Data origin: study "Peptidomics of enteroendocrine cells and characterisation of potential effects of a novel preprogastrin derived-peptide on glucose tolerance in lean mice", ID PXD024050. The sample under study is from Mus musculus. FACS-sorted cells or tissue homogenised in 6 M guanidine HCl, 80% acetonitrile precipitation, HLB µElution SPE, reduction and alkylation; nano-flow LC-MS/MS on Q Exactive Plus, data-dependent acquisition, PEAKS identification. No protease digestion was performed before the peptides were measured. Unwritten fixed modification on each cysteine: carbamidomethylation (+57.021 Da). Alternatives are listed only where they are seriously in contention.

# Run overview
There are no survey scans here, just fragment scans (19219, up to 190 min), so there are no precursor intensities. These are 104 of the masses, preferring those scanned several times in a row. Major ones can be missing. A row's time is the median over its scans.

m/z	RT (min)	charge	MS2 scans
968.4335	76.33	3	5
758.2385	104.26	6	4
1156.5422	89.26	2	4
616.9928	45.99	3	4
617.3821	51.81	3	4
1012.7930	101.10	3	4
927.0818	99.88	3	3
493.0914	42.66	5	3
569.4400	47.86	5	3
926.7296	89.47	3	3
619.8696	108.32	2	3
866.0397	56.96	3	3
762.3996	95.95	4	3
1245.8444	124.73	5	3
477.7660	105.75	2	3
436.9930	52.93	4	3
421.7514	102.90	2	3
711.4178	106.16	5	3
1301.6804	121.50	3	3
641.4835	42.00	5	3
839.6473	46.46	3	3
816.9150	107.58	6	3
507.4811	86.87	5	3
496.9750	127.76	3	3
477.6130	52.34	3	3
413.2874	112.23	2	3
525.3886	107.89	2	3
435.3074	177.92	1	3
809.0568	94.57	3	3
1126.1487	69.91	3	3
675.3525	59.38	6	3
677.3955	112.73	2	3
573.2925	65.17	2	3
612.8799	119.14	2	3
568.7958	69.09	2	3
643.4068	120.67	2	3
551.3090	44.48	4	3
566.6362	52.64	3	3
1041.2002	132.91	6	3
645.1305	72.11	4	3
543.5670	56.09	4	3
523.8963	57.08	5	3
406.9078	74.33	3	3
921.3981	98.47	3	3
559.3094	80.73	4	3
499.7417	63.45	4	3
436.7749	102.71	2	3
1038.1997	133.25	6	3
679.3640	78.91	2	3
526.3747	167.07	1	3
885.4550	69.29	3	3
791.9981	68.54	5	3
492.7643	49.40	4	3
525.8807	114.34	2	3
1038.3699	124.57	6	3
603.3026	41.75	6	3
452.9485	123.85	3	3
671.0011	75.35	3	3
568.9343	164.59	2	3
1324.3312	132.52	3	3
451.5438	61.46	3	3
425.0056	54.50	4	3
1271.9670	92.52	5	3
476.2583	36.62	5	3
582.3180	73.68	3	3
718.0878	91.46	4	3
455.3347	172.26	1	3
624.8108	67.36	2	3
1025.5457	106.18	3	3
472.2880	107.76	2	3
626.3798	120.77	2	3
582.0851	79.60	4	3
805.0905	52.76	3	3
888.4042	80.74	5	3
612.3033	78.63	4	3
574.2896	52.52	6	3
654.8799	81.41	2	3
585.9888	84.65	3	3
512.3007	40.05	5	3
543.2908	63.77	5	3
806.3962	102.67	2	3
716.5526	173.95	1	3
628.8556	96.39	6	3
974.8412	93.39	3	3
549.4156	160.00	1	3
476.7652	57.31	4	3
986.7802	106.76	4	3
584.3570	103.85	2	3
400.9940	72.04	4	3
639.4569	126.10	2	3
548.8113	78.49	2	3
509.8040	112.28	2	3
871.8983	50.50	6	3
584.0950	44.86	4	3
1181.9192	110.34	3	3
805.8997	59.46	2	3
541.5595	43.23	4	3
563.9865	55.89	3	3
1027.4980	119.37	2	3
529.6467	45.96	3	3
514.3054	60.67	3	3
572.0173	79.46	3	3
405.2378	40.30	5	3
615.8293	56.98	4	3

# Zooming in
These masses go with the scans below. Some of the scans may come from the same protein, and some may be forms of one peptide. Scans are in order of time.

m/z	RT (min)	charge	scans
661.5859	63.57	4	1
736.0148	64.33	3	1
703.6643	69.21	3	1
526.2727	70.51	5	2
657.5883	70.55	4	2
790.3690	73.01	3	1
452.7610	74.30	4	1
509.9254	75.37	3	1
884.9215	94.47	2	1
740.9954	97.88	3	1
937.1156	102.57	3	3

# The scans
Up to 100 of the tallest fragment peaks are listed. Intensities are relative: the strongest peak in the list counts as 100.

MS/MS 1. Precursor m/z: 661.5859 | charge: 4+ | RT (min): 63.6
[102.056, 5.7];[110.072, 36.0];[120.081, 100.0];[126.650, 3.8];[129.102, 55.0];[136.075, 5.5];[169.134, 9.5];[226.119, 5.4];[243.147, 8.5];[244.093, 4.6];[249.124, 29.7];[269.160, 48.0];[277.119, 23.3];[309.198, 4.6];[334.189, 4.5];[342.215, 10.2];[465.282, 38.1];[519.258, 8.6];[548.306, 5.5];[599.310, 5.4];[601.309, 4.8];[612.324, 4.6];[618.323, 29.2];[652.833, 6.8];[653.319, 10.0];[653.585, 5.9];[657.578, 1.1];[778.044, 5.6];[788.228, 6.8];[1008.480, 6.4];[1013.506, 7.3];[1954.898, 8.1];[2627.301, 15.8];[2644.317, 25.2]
Assigned peaks:
| m/z | ion |
|---|---|
| 120.081 | imm(F) |
| 269.160 | y2 |
| 465.282 | y4 |
| 110.072 | imm(H) |
| 249.124 | a2 |
| 618.323 | b5 |
| 277.119 | b2 |
| 342.215 | int NKV |
| 519.258 | b4 |
| 243.147 | int NK |
| 1013.506 | y17^2 |
| 102.056 | imm(E) |
| 612.324 | y5 |
| 244.093 | int EN |
| 334.189 | int PVH |
ID: FENKVPEKQKLFQEDNGM(ox)PVHL
Certainty: strong

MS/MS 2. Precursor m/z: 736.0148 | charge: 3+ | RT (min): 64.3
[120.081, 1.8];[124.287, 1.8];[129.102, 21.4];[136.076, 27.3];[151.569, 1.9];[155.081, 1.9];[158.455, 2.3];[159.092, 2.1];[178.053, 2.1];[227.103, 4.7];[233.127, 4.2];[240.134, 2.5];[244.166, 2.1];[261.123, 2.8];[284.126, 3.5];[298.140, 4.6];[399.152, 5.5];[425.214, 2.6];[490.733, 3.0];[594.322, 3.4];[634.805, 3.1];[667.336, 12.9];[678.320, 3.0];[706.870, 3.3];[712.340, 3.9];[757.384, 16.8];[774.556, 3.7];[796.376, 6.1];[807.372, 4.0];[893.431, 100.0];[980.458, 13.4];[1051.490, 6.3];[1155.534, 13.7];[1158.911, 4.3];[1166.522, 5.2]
Assigned peaks:
| m/z | ion |
|---|---|
| 893.431 | y7 |
| 136.076 | imm(Y) |
| 757.384 | b7 |
| 1155.534 | b11 |
| 980.458 | y8 |
| 667.336 | y5 |
| 1051.490 | y9 |
| 796.376 | y6 |
| 399.152 | int PGED |
| 1166.522 | y10 |
| 298.140 | int PEA |
| 233.127 | a2 |
| 594.322 | int PAKPEA |
| 490.733 | y8^2 |
| 261.123 | b2 |
| 425.214 | y3 |
| 155.081 | int PG |
ID: YPAKPEAPGEDASPEELSRY
Certainty: strong

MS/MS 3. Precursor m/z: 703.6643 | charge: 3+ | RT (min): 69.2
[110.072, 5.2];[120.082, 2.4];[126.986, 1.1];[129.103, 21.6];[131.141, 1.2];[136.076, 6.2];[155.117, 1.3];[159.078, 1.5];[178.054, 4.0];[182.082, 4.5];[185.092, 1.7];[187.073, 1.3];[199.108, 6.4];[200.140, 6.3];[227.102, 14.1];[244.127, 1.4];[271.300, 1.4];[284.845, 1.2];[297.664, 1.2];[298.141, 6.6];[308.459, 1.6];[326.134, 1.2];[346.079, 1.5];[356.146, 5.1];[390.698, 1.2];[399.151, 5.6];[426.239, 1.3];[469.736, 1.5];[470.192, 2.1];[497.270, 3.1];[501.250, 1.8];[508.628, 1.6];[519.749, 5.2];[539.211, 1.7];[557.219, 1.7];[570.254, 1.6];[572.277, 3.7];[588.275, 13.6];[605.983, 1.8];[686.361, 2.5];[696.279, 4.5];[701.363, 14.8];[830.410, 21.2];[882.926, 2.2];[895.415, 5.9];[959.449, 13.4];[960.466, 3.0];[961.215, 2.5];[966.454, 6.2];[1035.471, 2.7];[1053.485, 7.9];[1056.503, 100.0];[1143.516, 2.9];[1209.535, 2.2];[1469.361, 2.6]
Assigned peaks:
| m/z | ion |
|---|---|
| 1056.503 | y8 |
| 830.410 | y6 |
| 701.363 | y5 |
| 227.102 | int PE |
| 588.275 | y4 |
| 959.449 | y7 |
| 1053.485 | b11 |
| 298.141 | int PEA |
| 199.108 | int PE-CO |
| 200.140 | b2 |
| 136.076 | imm(Y) |
| 966.454 | b10 |
| 895.415 | b9 |
| 399.151 | int PGED |
| 519.749 | y8-H2O^2 |
| 356.146 | int PEE |
| 182.082 | y1 |
| 572.277 | y9^2 |
| 497.270 | b5 |
| 1143.516 | y9 |
| 1035.471 | b11-H2O |
| 882.926 | b17^2 |
| 470.192 | int PGEDA |
| 501.250 | y3 |
| 557.219 | int PGEDAS |
| 185.092 | int SP |
| 159.078 | int AS |
| 187.073 | int GE |
| 426.239 | b4 |
| 390.698 | b8^2 |
| 297.664 | b6^2 |
ID: AKPEAPGEDASPEELSRYY
Certainty: very strong

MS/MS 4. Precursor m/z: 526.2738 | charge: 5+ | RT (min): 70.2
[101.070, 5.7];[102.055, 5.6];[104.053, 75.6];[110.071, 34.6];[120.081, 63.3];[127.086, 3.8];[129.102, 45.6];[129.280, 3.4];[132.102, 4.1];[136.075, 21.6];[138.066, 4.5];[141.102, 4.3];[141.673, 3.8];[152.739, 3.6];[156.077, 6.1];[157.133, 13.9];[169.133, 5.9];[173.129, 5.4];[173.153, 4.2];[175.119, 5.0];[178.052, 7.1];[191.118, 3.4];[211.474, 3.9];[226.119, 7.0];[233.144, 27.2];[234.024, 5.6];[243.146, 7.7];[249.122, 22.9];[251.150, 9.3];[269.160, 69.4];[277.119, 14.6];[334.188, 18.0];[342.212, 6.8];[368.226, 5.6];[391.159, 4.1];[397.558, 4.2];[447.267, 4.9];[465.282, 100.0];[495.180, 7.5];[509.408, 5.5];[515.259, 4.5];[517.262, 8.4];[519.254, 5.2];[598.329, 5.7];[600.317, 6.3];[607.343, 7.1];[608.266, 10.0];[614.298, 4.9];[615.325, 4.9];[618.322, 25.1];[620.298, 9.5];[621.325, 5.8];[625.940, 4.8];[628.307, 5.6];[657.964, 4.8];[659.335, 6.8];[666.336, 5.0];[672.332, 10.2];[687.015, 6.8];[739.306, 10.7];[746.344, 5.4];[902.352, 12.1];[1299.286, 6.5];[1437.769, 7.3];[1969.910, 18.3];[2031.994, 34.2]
Against scan 1, the neutral mass is about 15.98 Da lighter. The peaks in common include that scan's b2, b4, b5, y2 and y4.
Assigned peaks:
| m/z | ion |
|---|---|
| 465.282 | y4 |
| 104.053 | imm(M) |
| 269.160 | y2 |
| 120.081 | imm(F) |
| 110.071 | imm(H) |
| 2031.994 | b17 |
| 233.144 | y4^2 |
| 618.322 | b5 |
| 249.122 | a2 |
| 334.188 | int PVH |
| 277.119 | b2 |
| 251.150 | y2-H2O |
| 243.146 | int NK |
| 342.212 | int NKV |
| 600.317 | b5-H2O |
| 101.070 | imm(Q) |
| 102.055 | imm(E) |
| 368.226 | y3 |
| 519.254 | b4 |
| 447.267 | y4-H2O |
| 132.102 | y1 |
| 391.159 | b3 |
ID: FENKVPEKQKLFQEDNGMPVHL
Certainty: strong

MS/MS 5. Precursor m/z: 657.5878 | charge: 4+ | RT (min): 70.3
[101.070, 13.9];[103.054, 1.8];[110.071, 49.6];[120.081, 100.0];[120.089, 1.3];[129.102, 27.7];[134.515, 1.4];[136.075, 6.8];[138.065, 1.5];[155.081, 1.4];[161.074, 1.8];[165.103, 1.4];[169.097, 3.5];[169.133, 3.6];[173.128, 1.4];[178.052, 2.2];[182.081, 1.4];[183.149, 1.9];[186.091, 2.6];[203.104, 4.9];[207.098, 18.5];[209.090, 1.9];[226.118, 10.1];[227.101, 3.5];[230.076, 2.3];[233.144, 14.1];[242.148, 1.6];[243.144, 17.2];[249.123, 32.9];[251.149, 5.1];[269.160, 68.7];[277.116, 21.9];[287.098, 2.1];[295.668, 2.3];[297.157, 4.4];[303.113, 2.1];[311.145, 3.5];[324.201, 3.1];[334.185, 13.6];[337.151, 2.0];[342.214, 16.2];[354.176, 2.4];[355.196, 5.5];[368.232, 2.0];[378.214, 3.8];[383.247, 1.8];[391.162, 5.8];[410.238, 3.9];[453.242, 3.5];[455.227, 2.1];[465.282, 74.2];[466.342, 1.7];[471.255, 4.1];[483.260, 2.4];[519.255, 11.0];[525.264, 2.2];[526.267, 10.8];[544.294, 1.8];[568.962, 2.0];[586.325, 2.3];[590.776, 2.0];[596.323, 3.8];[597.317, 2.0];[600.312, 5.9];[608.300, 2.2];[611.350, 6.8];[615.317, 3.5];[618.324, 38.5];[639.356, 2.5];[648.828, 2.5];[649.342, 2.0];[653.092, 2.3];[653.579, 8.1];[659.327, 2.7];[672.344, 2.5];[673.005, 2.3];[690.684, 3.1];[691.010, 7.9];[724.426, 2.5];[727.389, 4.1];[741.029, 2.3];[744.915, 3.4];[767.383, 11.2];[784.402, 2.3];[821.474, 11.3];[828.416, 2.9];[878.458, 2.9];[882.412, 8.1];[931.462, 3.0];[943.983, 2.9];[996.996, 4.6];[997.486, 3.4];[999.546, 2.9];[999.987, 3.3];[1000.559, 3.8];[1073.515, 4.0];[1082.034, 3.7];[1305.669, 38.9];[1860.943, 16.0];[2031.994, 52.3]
Same neutral mass as scan 4, at another charge and at about the same time. Shared peaks include scan 4's b3, b4, b5, b17, y2, y3, y4 and y4^2.
Assigned peaks:
| m/z | ion |
|---|---|
| 120.081 | imm(F) |
| 465.282 | y4 |
| 269.160 | y2 |
| 2031.994 | b17 |
| 110.071 | imm(H) |
| 618.324 | b5 |
| 249.123 | a2 |
| 277.116 | b2 |
| 243.144 | int NK |
| 342.214 | int NKV |
| 1860.943 | b15 |
| 233.144 | y4^2 |
| 101.070 | imm(Q) |
| 334.185 | int PVH |
| 767.383 | y7 |
| 519.255 | b4 |
| 882.412 | y8 |
| 611.350 | int PEKQK |
| 600.312 | b5-H2O |
| 391.162 | b3 |
| 355.196 | int PEK |
| 251.149 | y2-H2O |
| 996.996 | y17-NH3^2 |
| 471.255 | int ENKV |
| 1073.515 | b18-NH3^2 |
| 596.323 | y5 |
| 1082.034 | b18^2 |
| 227.101 | int PE |
| 744.915 | b12^2 |
| 828.416 | y14^2 |
| 784.402 | y20^3 |
| 653.092 | precursor-H2O^4 |
| 230.076 | int DN |
| 287.098 | int DNG |
| 303.113 | int NGM |
| 368.232 | y3 |
| 209.090 | int PE-H2O |
ID: FENKVPEKQKLFQEDNGMPVHL
Certainty: very strong

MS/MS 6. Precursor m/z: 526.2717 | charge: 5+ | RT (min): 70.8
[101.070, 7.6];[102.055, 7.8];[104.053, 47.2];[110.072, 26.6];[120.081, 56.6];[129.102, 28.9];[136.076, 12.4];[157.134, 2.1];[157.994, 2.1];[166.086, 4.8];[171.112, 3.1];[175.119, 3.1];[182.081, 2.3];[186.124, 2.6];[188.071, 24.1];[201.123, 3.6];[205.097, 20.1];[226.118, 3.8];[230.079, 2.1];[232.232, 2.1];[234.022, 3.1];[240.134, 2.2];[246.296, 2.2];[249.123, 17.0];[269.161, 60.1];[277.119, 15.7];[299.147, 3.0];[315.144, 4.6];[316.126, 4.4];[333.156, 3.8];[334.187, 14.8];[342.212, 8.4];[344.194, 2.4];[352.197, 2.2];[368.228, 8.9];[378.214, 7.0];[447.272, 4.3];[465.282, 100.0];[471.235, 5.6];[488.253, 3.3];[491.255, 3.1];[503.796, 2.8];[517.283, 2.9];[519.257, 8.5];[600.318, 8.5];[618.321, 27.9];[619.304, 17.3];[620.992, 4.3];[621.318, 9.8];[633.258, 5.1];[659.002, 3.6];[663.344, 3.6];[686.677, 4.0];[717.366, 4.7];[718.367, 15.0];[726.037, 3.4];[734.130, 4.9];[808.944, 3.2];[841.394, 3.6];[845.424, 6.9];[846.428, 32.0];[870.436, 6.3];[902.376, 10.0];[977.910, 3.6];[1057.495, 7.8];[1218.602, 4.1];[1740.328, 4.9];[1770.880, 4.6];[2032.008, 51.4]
The same neutral mass as scan 5, at another charge and at about the same time. Shared peaks include scan 5's b2, b4, b5, b17, y2, y3 and y4.
Assigned peaks:
| m/z | ion |
|---|---|
| 465.282 | y4 |
| 269.161 | y2 |
| 120.081 | imm(F) |
| 2032.008 | b17 |
| 104.053 | imm(M) |
| 618.321 | b5 |
| 110.072 | imm(H) |
| 249.123 | a2 |
| 277.119 | b2 |
| 334.187 | int PVH |
| 368.228 | y3 |
| 519.257 | b4 |
| 600.318 | b5-H2O |
| 342.212 | int NKV |
| 102.055 | imm(E) |
| 101.070 | imm(Q) |
| 620.992 | b15^3 |
| 447.272 | y4-H2O |
| 659.002 | b16^3 |
| 808.944 | b13^2 |
| 230.079 | int DN |
ID: FENKVPEKQKLFQEDNGMPVHL
Certainty: strong

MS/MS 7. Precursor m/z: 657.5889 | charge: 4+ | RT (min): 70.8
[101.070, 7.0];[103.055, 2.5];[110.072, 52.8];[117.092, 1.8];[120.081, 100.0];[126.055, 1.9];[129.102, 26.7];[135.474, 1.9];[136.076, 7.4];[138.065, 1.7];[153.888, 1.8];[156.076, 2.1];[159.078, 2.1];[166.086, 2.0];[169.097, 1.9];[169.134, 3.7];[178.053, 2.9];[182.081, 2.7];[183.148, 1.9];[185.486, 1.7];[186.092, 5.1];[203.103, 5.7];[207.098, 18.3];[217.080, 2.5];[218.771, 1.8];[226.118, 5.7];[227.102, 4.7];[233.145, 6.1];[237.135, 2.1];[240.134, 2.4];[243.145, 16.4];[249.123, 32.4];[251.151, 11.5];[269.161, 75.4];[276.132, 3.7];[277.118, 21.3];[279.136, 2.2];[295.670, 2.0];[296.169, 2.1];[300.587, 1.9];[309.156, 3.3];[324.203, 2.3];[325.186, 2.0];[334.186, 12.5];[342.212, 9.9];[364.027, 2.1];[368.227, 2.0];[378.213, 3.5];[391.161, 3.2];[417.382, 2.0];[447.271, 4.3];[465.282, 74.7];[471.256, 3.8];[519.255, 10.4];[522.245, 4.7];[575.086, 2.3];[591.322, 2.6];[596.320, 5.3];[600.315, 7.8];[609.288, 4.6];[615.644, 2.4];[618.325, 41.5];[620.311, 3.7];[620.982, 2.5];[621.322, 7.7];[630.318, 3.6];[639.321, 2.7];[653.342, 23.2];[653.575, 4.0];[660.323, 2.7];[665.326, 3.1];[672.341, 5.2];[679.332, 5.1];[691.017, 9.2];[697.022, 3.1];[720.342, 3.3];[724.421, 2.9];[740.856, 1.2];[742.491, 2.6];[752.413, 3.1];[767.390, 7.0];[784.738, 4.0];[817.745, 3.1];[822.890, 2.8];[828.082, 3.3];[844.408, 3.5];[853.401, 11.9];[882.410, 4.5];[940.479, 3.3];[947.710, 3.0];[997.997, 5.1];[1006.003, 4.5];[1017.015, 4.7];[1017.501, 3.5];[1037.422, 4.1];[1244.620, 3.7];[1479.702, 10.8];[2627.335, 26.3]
The same neutral mass as scan 6, in a different charge state and at about the same time. The peaks in common include that scan's b2, b4, b5, b15^3, y2, y3 and y4.
Assigned peaks:
| m/z | ion |
|---|---|
| 120.081 | imm(F) |
| 269.161 | y2 |
| 465.282 | y4 |
| 110.072 | imm(H) |
| 618.325 | b5 |
| 249.123 | a2 |
| 2627.335 | precursor |
| 653.342 | y6 |
| 277.118 | b2 |
| 243.145 | int NK |
| 334.186 | int PVH |
| 251.151 | y2-H2O |
| 519.255 | b4 |
| 342.212 | int NKV |
| 600.315 | b5-H2O |
| 767.390 | y7 |
| 101.070 | imm(Q) |
| 233.145 | y4^2 |
| 596.320 | y5 |
| 227.102 | int PE |
| 882.410 | y8 |
| 447.271 | y4-H2O |
| 471.256 | int ENKV |
| 276.132 | int FQ |
| 844.408 | b7 |
| 391.161 | b3 |
| 620.982 | b15^3 |
| 237.135 | int VH |
| 368.227 | y3 |
ID: FENKVPEKQKLFQEDNGMPVHL
Certainty: very strong

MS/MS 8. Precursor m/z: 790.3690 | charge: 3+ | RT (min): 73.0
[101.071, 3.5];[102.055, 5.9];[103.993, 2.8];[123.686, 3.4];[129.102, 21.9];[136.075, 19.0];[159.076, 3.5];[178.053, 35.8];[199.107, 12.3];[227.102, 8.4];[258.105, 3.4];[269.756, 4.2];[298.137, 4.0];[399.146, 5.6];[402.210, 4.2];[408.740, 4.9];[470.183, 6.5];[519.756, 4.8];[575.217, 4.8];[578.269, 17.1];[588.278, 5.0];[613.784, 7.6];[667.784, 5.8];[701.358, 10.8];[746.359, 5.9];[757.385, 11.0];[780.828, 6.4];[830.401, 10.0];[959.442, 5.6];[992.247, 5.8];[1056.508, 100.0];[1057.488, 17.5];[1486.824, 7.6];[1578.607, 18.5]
Compared with scan 2, this peptide measures about 163.06 Da heavier. The peaks in common include that scan's b7. Moved by the same mass: scan 2's y3 to 588.278 (y4 here), y5 to 830.401 (y6 here), y6 to 959.442 (y7 here).
Assigned peaks:
| m/z | ion |
|---|---|
| 136.075 | imm(Y) |
| 578.269 | b11^2 |
| 199.107 | int PE-CO |
| 757.385 | b7 |
| 701.358 | y5 |
| 830.401 | y6 |
| 227.102 | int PE |
| 613.784 | b12^2 |
| 470.183 | int PGEDA |
| 102.055 | imm(E) |
| 959.442 | y7 |
| 588.278 | y4 |
| 298.137 | int PEA |
| 159.076 | int AS |
ID: YPAKPEAPGEDASPEELSRYY
Certainty: strong

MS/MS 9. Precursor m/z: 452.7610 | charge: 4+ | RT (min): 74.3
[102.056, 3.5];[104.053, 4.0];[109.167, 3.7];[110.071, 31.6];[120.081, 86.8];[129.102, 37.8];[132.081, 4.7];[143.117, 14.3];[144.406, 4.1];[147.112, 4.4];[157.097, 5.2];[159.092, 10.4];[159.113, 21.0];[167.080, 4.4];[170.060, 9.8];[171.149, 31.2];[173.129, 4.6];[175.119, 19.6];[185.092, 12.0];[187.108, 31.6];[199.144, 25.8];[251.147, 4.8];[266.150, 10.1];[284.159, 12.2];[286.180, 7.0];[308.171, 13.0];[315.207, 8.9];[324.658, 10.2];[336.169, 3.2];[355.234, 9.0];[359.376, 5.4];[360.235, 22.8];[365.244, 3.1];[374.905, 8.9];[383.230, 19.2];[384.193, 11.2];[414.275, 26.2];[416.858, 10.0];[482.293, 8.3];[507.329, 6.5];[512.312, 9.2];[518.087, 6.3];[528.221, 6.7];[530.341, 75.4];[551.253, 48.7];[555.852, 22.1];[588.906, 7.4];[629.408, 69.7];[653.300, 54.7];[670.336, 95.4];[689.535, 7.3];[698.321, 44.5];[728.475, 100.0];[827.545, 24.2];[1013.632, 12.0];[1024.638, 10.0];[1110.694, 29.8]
Assigned peaks:
| m/z | ion |
|---|---|
| 728.475 | y7 |
| 120.081 | imm(F) |
| 530.341 | y5 |
| 629.408 | y6 |
| 551.253 | b5 |
| 698.321 | b6 |
| 129.102 | int VG-CO |
| 110.071 | imm(H) |
| 187.108 | int SV |
| 171.149 | int VV-CO |
| 1110.694 | y11 |
| 414.275 | y8^2 |
| 199.144 | int VV |
| 827.545 | y8 |
| 360.235 | y3 |
| 555.852 | y11^2 |
| 159.113 | int SV-CO |
| 175.119 | y1 |
| 383.230 | int PSVV |
| 143.117 | a2 |
| 308.171 | b3 |
| 284.159 | int PSV |
| 1013.632 | y10 |
| 185.092 | int PS |
| 266.150 | int PSV-H2O |
| 355.234 | int VVVG |
| 315.207 | y6^2 |
| 482.293 | int PSVVV |
| 528.221 | int HQDF |
| 507.329 | y10^2 |
| 157.097 | int VG |
| 167.080 | int PS-H2O |
ID: GLHQDFPSVVVVGLGKR
Certainty: very strong

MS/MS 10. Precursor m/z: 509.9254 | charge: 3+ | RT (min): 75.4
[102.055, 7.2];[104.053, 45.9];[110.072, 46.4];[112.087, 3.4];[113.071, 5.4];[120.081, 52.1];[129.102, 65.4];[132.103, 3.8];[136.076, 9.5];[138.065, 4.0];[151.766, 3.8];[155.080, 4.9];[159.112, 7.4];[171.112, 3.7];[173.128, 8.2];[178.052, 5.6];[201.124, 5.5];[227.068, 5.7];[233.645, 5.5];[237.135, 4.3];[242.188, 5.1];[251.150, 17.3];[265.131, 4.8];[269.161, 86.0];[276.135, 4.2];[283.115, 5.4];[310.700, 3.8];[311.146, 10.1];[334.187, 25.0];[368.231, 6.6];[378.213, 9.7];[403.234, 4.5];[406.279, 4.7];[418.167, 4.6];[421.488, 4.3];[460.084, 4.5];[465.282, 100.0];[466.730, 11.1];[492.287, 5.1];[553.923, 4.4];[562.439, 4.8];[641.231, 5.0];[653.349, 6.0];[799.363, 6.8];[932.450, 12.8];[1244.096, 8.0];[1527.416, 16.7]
Against scan 5, this peptide measures about 1099.57 Da lighter. Shared peaks include that scan's y2, y3 and y4.
Assigned peaks:
| m/z | ion |
|---|---|
| 465.282 | y4 |
| 269.161 | y2 |
| 120.081 | imm(F) |
| 110.072 | imm(H) |
| 104.053 | imm(M) |
| 334.187 | int PVH |
| 251.150 | y2-H2O |
| 932.450 | b8 |
| 466.730 | b8^2 |
| 102.055 | imm(E) |
| 368.231 | y3 |
| 653.349 | y6 |
| 242.188 | b2 |
| 237.135 | int VH |
| 276.135 | int FQ |
| 132.103 | y1 |
ID: KLFQEDNGMPVHL
Certainty: very strong

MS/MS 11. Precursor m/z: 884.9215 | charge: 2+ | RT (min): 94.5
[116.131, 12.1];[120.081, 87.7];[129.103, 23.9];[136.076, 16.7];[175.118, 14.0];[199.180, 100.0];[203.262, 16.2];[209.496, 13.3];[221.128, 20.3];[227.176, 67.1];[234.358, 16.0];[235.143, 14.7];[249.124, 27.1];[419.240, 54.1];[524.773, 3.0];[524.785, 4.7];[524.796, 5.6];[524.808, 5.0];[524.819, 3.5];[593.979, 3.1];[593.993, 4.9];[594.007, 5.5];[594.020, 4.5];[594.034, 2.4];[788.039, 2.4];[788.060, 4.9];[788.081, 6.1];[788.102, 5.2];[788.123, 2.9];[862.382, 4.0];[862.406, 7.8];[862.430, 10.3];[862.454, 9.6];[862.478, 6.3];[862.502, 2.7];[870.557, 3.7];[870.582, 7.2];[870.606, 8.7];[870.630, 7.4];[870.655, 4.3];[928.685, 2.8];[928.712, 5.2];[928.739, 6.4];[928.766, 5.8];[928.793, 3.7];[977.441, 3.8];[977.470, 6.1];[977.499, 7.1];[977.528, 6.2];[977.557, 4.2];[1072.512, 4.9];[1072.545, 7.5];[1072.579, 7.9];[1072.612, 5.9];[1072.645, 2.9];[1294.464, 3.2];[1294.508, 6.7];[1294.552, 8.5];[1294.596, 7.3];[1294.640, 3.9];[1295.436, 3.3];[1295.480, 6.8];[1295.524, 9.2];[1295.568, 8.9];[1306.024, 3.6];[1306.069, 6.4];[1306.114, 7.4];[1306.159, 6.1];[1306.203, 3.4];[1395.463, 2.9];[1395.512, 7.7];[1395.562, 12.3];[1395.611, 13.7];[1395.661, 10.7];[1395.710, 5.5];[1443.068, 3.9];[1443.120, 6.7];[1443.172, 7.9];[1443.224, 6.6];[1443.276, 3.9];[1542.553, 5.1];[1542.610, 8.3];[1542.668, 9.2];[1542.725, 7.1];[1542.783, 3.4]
Assigned peaks:
| m/z | ion |
|---|---|
| 199.180 | a2 |
| 120.081 | imm(F) |
| 227.176 | b2 |
| 419.240 | y3 |
| 249.124 | int FT |
| 221.128 | int FT-CO |
| 175.118 | y1 |
| 1395.611 | y12 |
| 862.430 | y7 |
| 1542.668 | y13 |
| 1294.552 | y11 |
| 977.470 | y8 |
ID: LLFTDDSDSENLPFR
Certainty: very strong

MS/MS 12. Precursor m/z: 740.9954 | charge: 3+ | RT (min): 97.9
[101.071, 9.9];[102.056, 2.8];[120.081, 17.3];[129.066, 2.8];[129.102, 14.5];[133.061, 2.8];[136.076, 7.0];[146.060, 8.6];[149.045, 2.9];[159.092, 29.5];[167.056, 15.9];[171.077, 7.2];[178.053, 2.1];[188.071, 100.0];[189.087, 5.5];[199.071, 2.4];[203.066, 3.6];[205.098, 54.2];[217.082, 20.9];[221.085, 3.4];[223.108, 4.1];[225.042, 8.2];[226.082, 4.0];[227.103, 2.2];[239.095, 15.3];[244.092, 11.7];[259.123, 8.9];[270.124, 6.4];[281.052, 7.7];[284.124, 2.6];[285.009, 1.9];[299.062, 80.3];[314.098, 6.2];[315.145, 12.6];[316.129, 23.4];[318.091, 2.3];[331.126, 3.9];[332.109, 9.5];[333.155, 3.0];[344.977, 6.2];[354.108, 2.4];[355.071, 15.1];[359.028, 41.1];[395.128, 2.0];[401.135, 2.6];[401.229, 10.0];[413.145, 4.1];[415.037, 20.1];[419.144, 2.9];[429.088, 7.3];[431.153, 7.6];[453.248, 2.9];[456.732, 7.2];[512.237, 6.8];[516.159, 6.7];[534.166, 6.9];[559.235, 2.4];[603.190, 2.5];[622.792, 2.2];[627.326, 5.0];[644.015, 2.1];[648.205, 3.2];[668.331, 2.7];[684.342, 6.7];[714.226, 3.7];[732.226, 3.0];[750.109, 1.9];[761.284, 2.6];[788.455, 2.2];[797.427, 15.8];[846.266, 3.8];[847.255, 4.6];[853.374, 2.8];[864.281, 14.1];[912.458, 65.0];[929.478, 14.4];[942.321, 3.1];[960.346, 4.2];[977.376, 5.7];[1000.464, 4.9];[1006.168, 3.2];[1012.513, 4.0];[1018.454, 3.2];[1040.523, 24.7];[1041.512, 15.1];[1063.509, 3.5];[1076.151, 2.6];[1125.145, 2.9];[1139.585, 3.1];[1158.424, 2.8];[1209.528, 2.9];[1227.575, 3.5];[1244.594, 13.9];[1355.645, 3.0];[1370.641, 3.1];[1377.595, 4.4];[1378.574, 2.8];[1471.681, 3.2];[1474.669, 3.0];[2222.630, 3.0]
Assigned peaks:
| m/z | ion |
|---|---|
| 205.098 | y1 |
| 159.092 | imm(W) |
| 316.129 | y2-NH3 |
| 217.082 | b2 |
| 120.081 | imm(F) |
| 864.281 | b8 |
| 1244.594 | y10 |
| 315.145 | y2-H2O |
| 401.229 | int PFR |
| 101.071 | imm(Q) |
| 332.109 | b3 |
| 431.153 | y3-NH3 |
| 534.166 | b5 |
| 512.237 | int PEGLD |
| 684.342 | int PFRPEG |
| 516.159 | b5-H2O |
| 314.098 | b3-H2O |
| 977.376 | b9 |
| 189.087 | a2 |
| 627.326 | int PFRPE |
| 847.255 | b8-NH3 |
| 1377.595 | b12 |
| 960.346 | b9-NH3 |
| 331.126 | int SEN |
| 846.266 | b8-H2O |
| 1227.575 | y10-NH3 |
| 1474.669 | b13 |
| 333.155 | y2 |
| 732.226 | b7-H2O |
| 419.144 | b4 |
| 102.056 | imm(E) |
| 284.124 | int PEG |
| 401.135 | b4-H2O |
| 603.190 | b6-H2O |
| 199.071 | b2-H2O |
| 318.091 | int DDS |
ID: TDDSDSENLPFRPEGLDQW
Certainty: very strong

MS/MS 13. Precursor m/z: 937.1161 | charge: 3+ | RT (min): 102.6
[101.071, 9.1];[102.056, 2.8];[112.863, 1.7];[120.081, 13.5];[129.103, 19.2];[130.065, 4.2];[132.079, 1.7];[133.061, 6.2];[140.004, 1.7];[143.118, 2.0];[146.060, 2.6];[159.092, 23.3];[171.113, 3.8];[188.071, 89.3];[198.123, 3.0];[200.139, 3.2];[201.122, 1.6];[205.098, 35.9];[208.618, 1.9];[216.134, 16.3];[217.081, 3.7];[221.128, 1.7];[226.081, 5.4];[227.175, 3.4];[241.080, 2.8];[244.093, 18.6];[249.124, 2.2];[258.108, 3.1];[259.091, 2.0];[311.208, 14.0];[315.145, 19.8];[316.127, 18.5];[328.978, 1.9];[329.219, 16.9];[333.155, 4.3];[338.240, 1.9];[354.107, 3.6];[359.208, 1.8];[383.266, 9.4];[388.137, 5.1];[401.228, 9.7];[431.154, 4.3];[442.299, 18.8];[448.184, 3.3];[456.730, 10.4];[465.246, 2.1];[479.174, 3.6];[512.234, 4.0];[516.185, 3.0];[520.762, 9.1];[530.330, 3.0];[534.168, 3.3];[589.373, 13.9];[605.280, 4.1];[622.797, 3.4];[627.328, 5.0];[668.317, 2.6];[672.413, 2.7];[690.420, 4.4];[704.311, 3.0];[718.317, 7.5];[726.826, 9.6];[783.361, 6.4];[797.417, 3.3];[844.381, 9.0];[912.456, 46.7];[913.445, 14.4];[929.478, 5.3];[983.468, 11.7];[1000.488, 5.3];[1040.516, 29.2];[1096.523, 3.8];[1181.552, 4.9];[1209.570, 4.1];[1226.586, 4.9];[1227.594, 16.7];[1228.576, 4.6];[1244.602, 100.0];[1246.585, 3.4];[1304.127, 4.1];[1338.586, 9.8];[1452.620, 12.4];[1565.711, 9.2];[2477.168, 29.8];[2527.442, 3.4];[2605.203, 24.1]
Compared with scan 12, the neutral mass is about 588.36 Da heavier. The peaks in common include that scan's y1, y2 and y10. Moved by the same mass: that scan's b8 to 1452.620 (b13 here), b9 to 1565.711 (b14 here).
Assigned peaks:
| m/z | ion |
|---|---|
| 1244.602 | y10 |
| 205.098 | y1 |
| 2477.168 | b22 |
| 2605.203 | b23 |
| 159.092 | imm(W) |
| 315.145 | y2-H2O |
| 442.299 | b4 |
| 244.093 | int EN |
| 316.127 | y2-NH3 |
| 329.219 | b3 |
| 1227.594 | y10-NH3 |
| 216.134 | b2 |
| 311.208 | b3-H2O |
| 589.373 | b5 |
| 120.081 | imm(F) |
| 1452.620 | b13 |
| 983.468 | b17^2 |
| 1338.586 | b12 |
| 401.228 | int PFR |
| 726.826 | b13^2 |
| 1565.711 | b14 |
| 101.071 | imm(Q) |
| 844.381 | y7 |
| 718.317 | b13-NH3^2 |
| 783.361 | b14^2 |
| 226.081 | int EN-H2O |
| 1000.488 | y8 |
| 1226.586 | y10-H2O |
| 690.420 | b6 |
| 431.154 | y3-NH3 |
| 333.155 | y2 |
| 605.280 | b11^2 |
| 1209.570 | b11 |
| 512.234 | int PEGLD |
| 1096.523 | b19^2 |
| 171.113 | int GL |
| 217.081 | int TD |
| 479.174 | int FTDD |
| 227.175 | int LL |
| 622.797 | y10^2 |
| 448.184 | y3 |
| 198.123 | b2-H2O |
| 102.056 | imm(E) |
| 672.413 | b6-H2O |
| 249.124 | int FT |
| 143.118 | int GL-CO |
| 221.128 | int FT-CO |
ID: SKLLFTDDSDSENLPFRPEGLDQW
Certainty: very strong

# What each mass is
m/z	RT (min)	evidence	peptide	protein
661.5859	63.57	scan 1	FENKVPEKQKLFQEDNGM(ox)PVHL	Cox7a2
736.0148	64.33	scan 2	YPAKPEAPGEDASPEELSRY	Pyy
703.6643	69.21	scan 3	AKPEAPGEDASPEELSRYY	Pyy
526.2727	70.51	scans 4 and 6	FENKVPEKQKLFQEDNGMPVHL	Cox7a2
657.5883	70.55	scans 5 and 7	FENKVPEKQKLFQEDNGMPVHL	Cox7a2
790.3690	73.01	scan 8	YPAKPEAPGEDASPEELSRYY	Pyy
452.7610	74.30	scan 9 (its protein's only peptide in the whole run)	GLHQDFPSVVVVGLGKR	Lap3 (rests on one peptide)
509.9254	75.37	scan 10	KLFQEDNGMPVHL	Cox7a2
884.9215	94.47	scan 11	LLFTDDSDSENLPFR	Pyy
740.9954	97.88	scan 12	TDDSDSENLPFRPEGLDQW	Pyy
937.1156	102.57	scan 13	SKLLFTDDSDSENLPFRPEGLDQW	Pyy

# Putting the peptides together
- Scans 1, 4, 5, 6, 7 and 10: 2 peptides of Cytochrome c oxidase subunit 7A2, mitochondrial (Cox7a2, P48771). These scans cover residues 24-45 of its 83 residues.
- Scans 2, 3, 8, 11, 12 and 13: 6 peptides of Peptide YY (Pyy, Q9EPS2). These scans cover residues 29-49 and 75-98 of its 98 residues.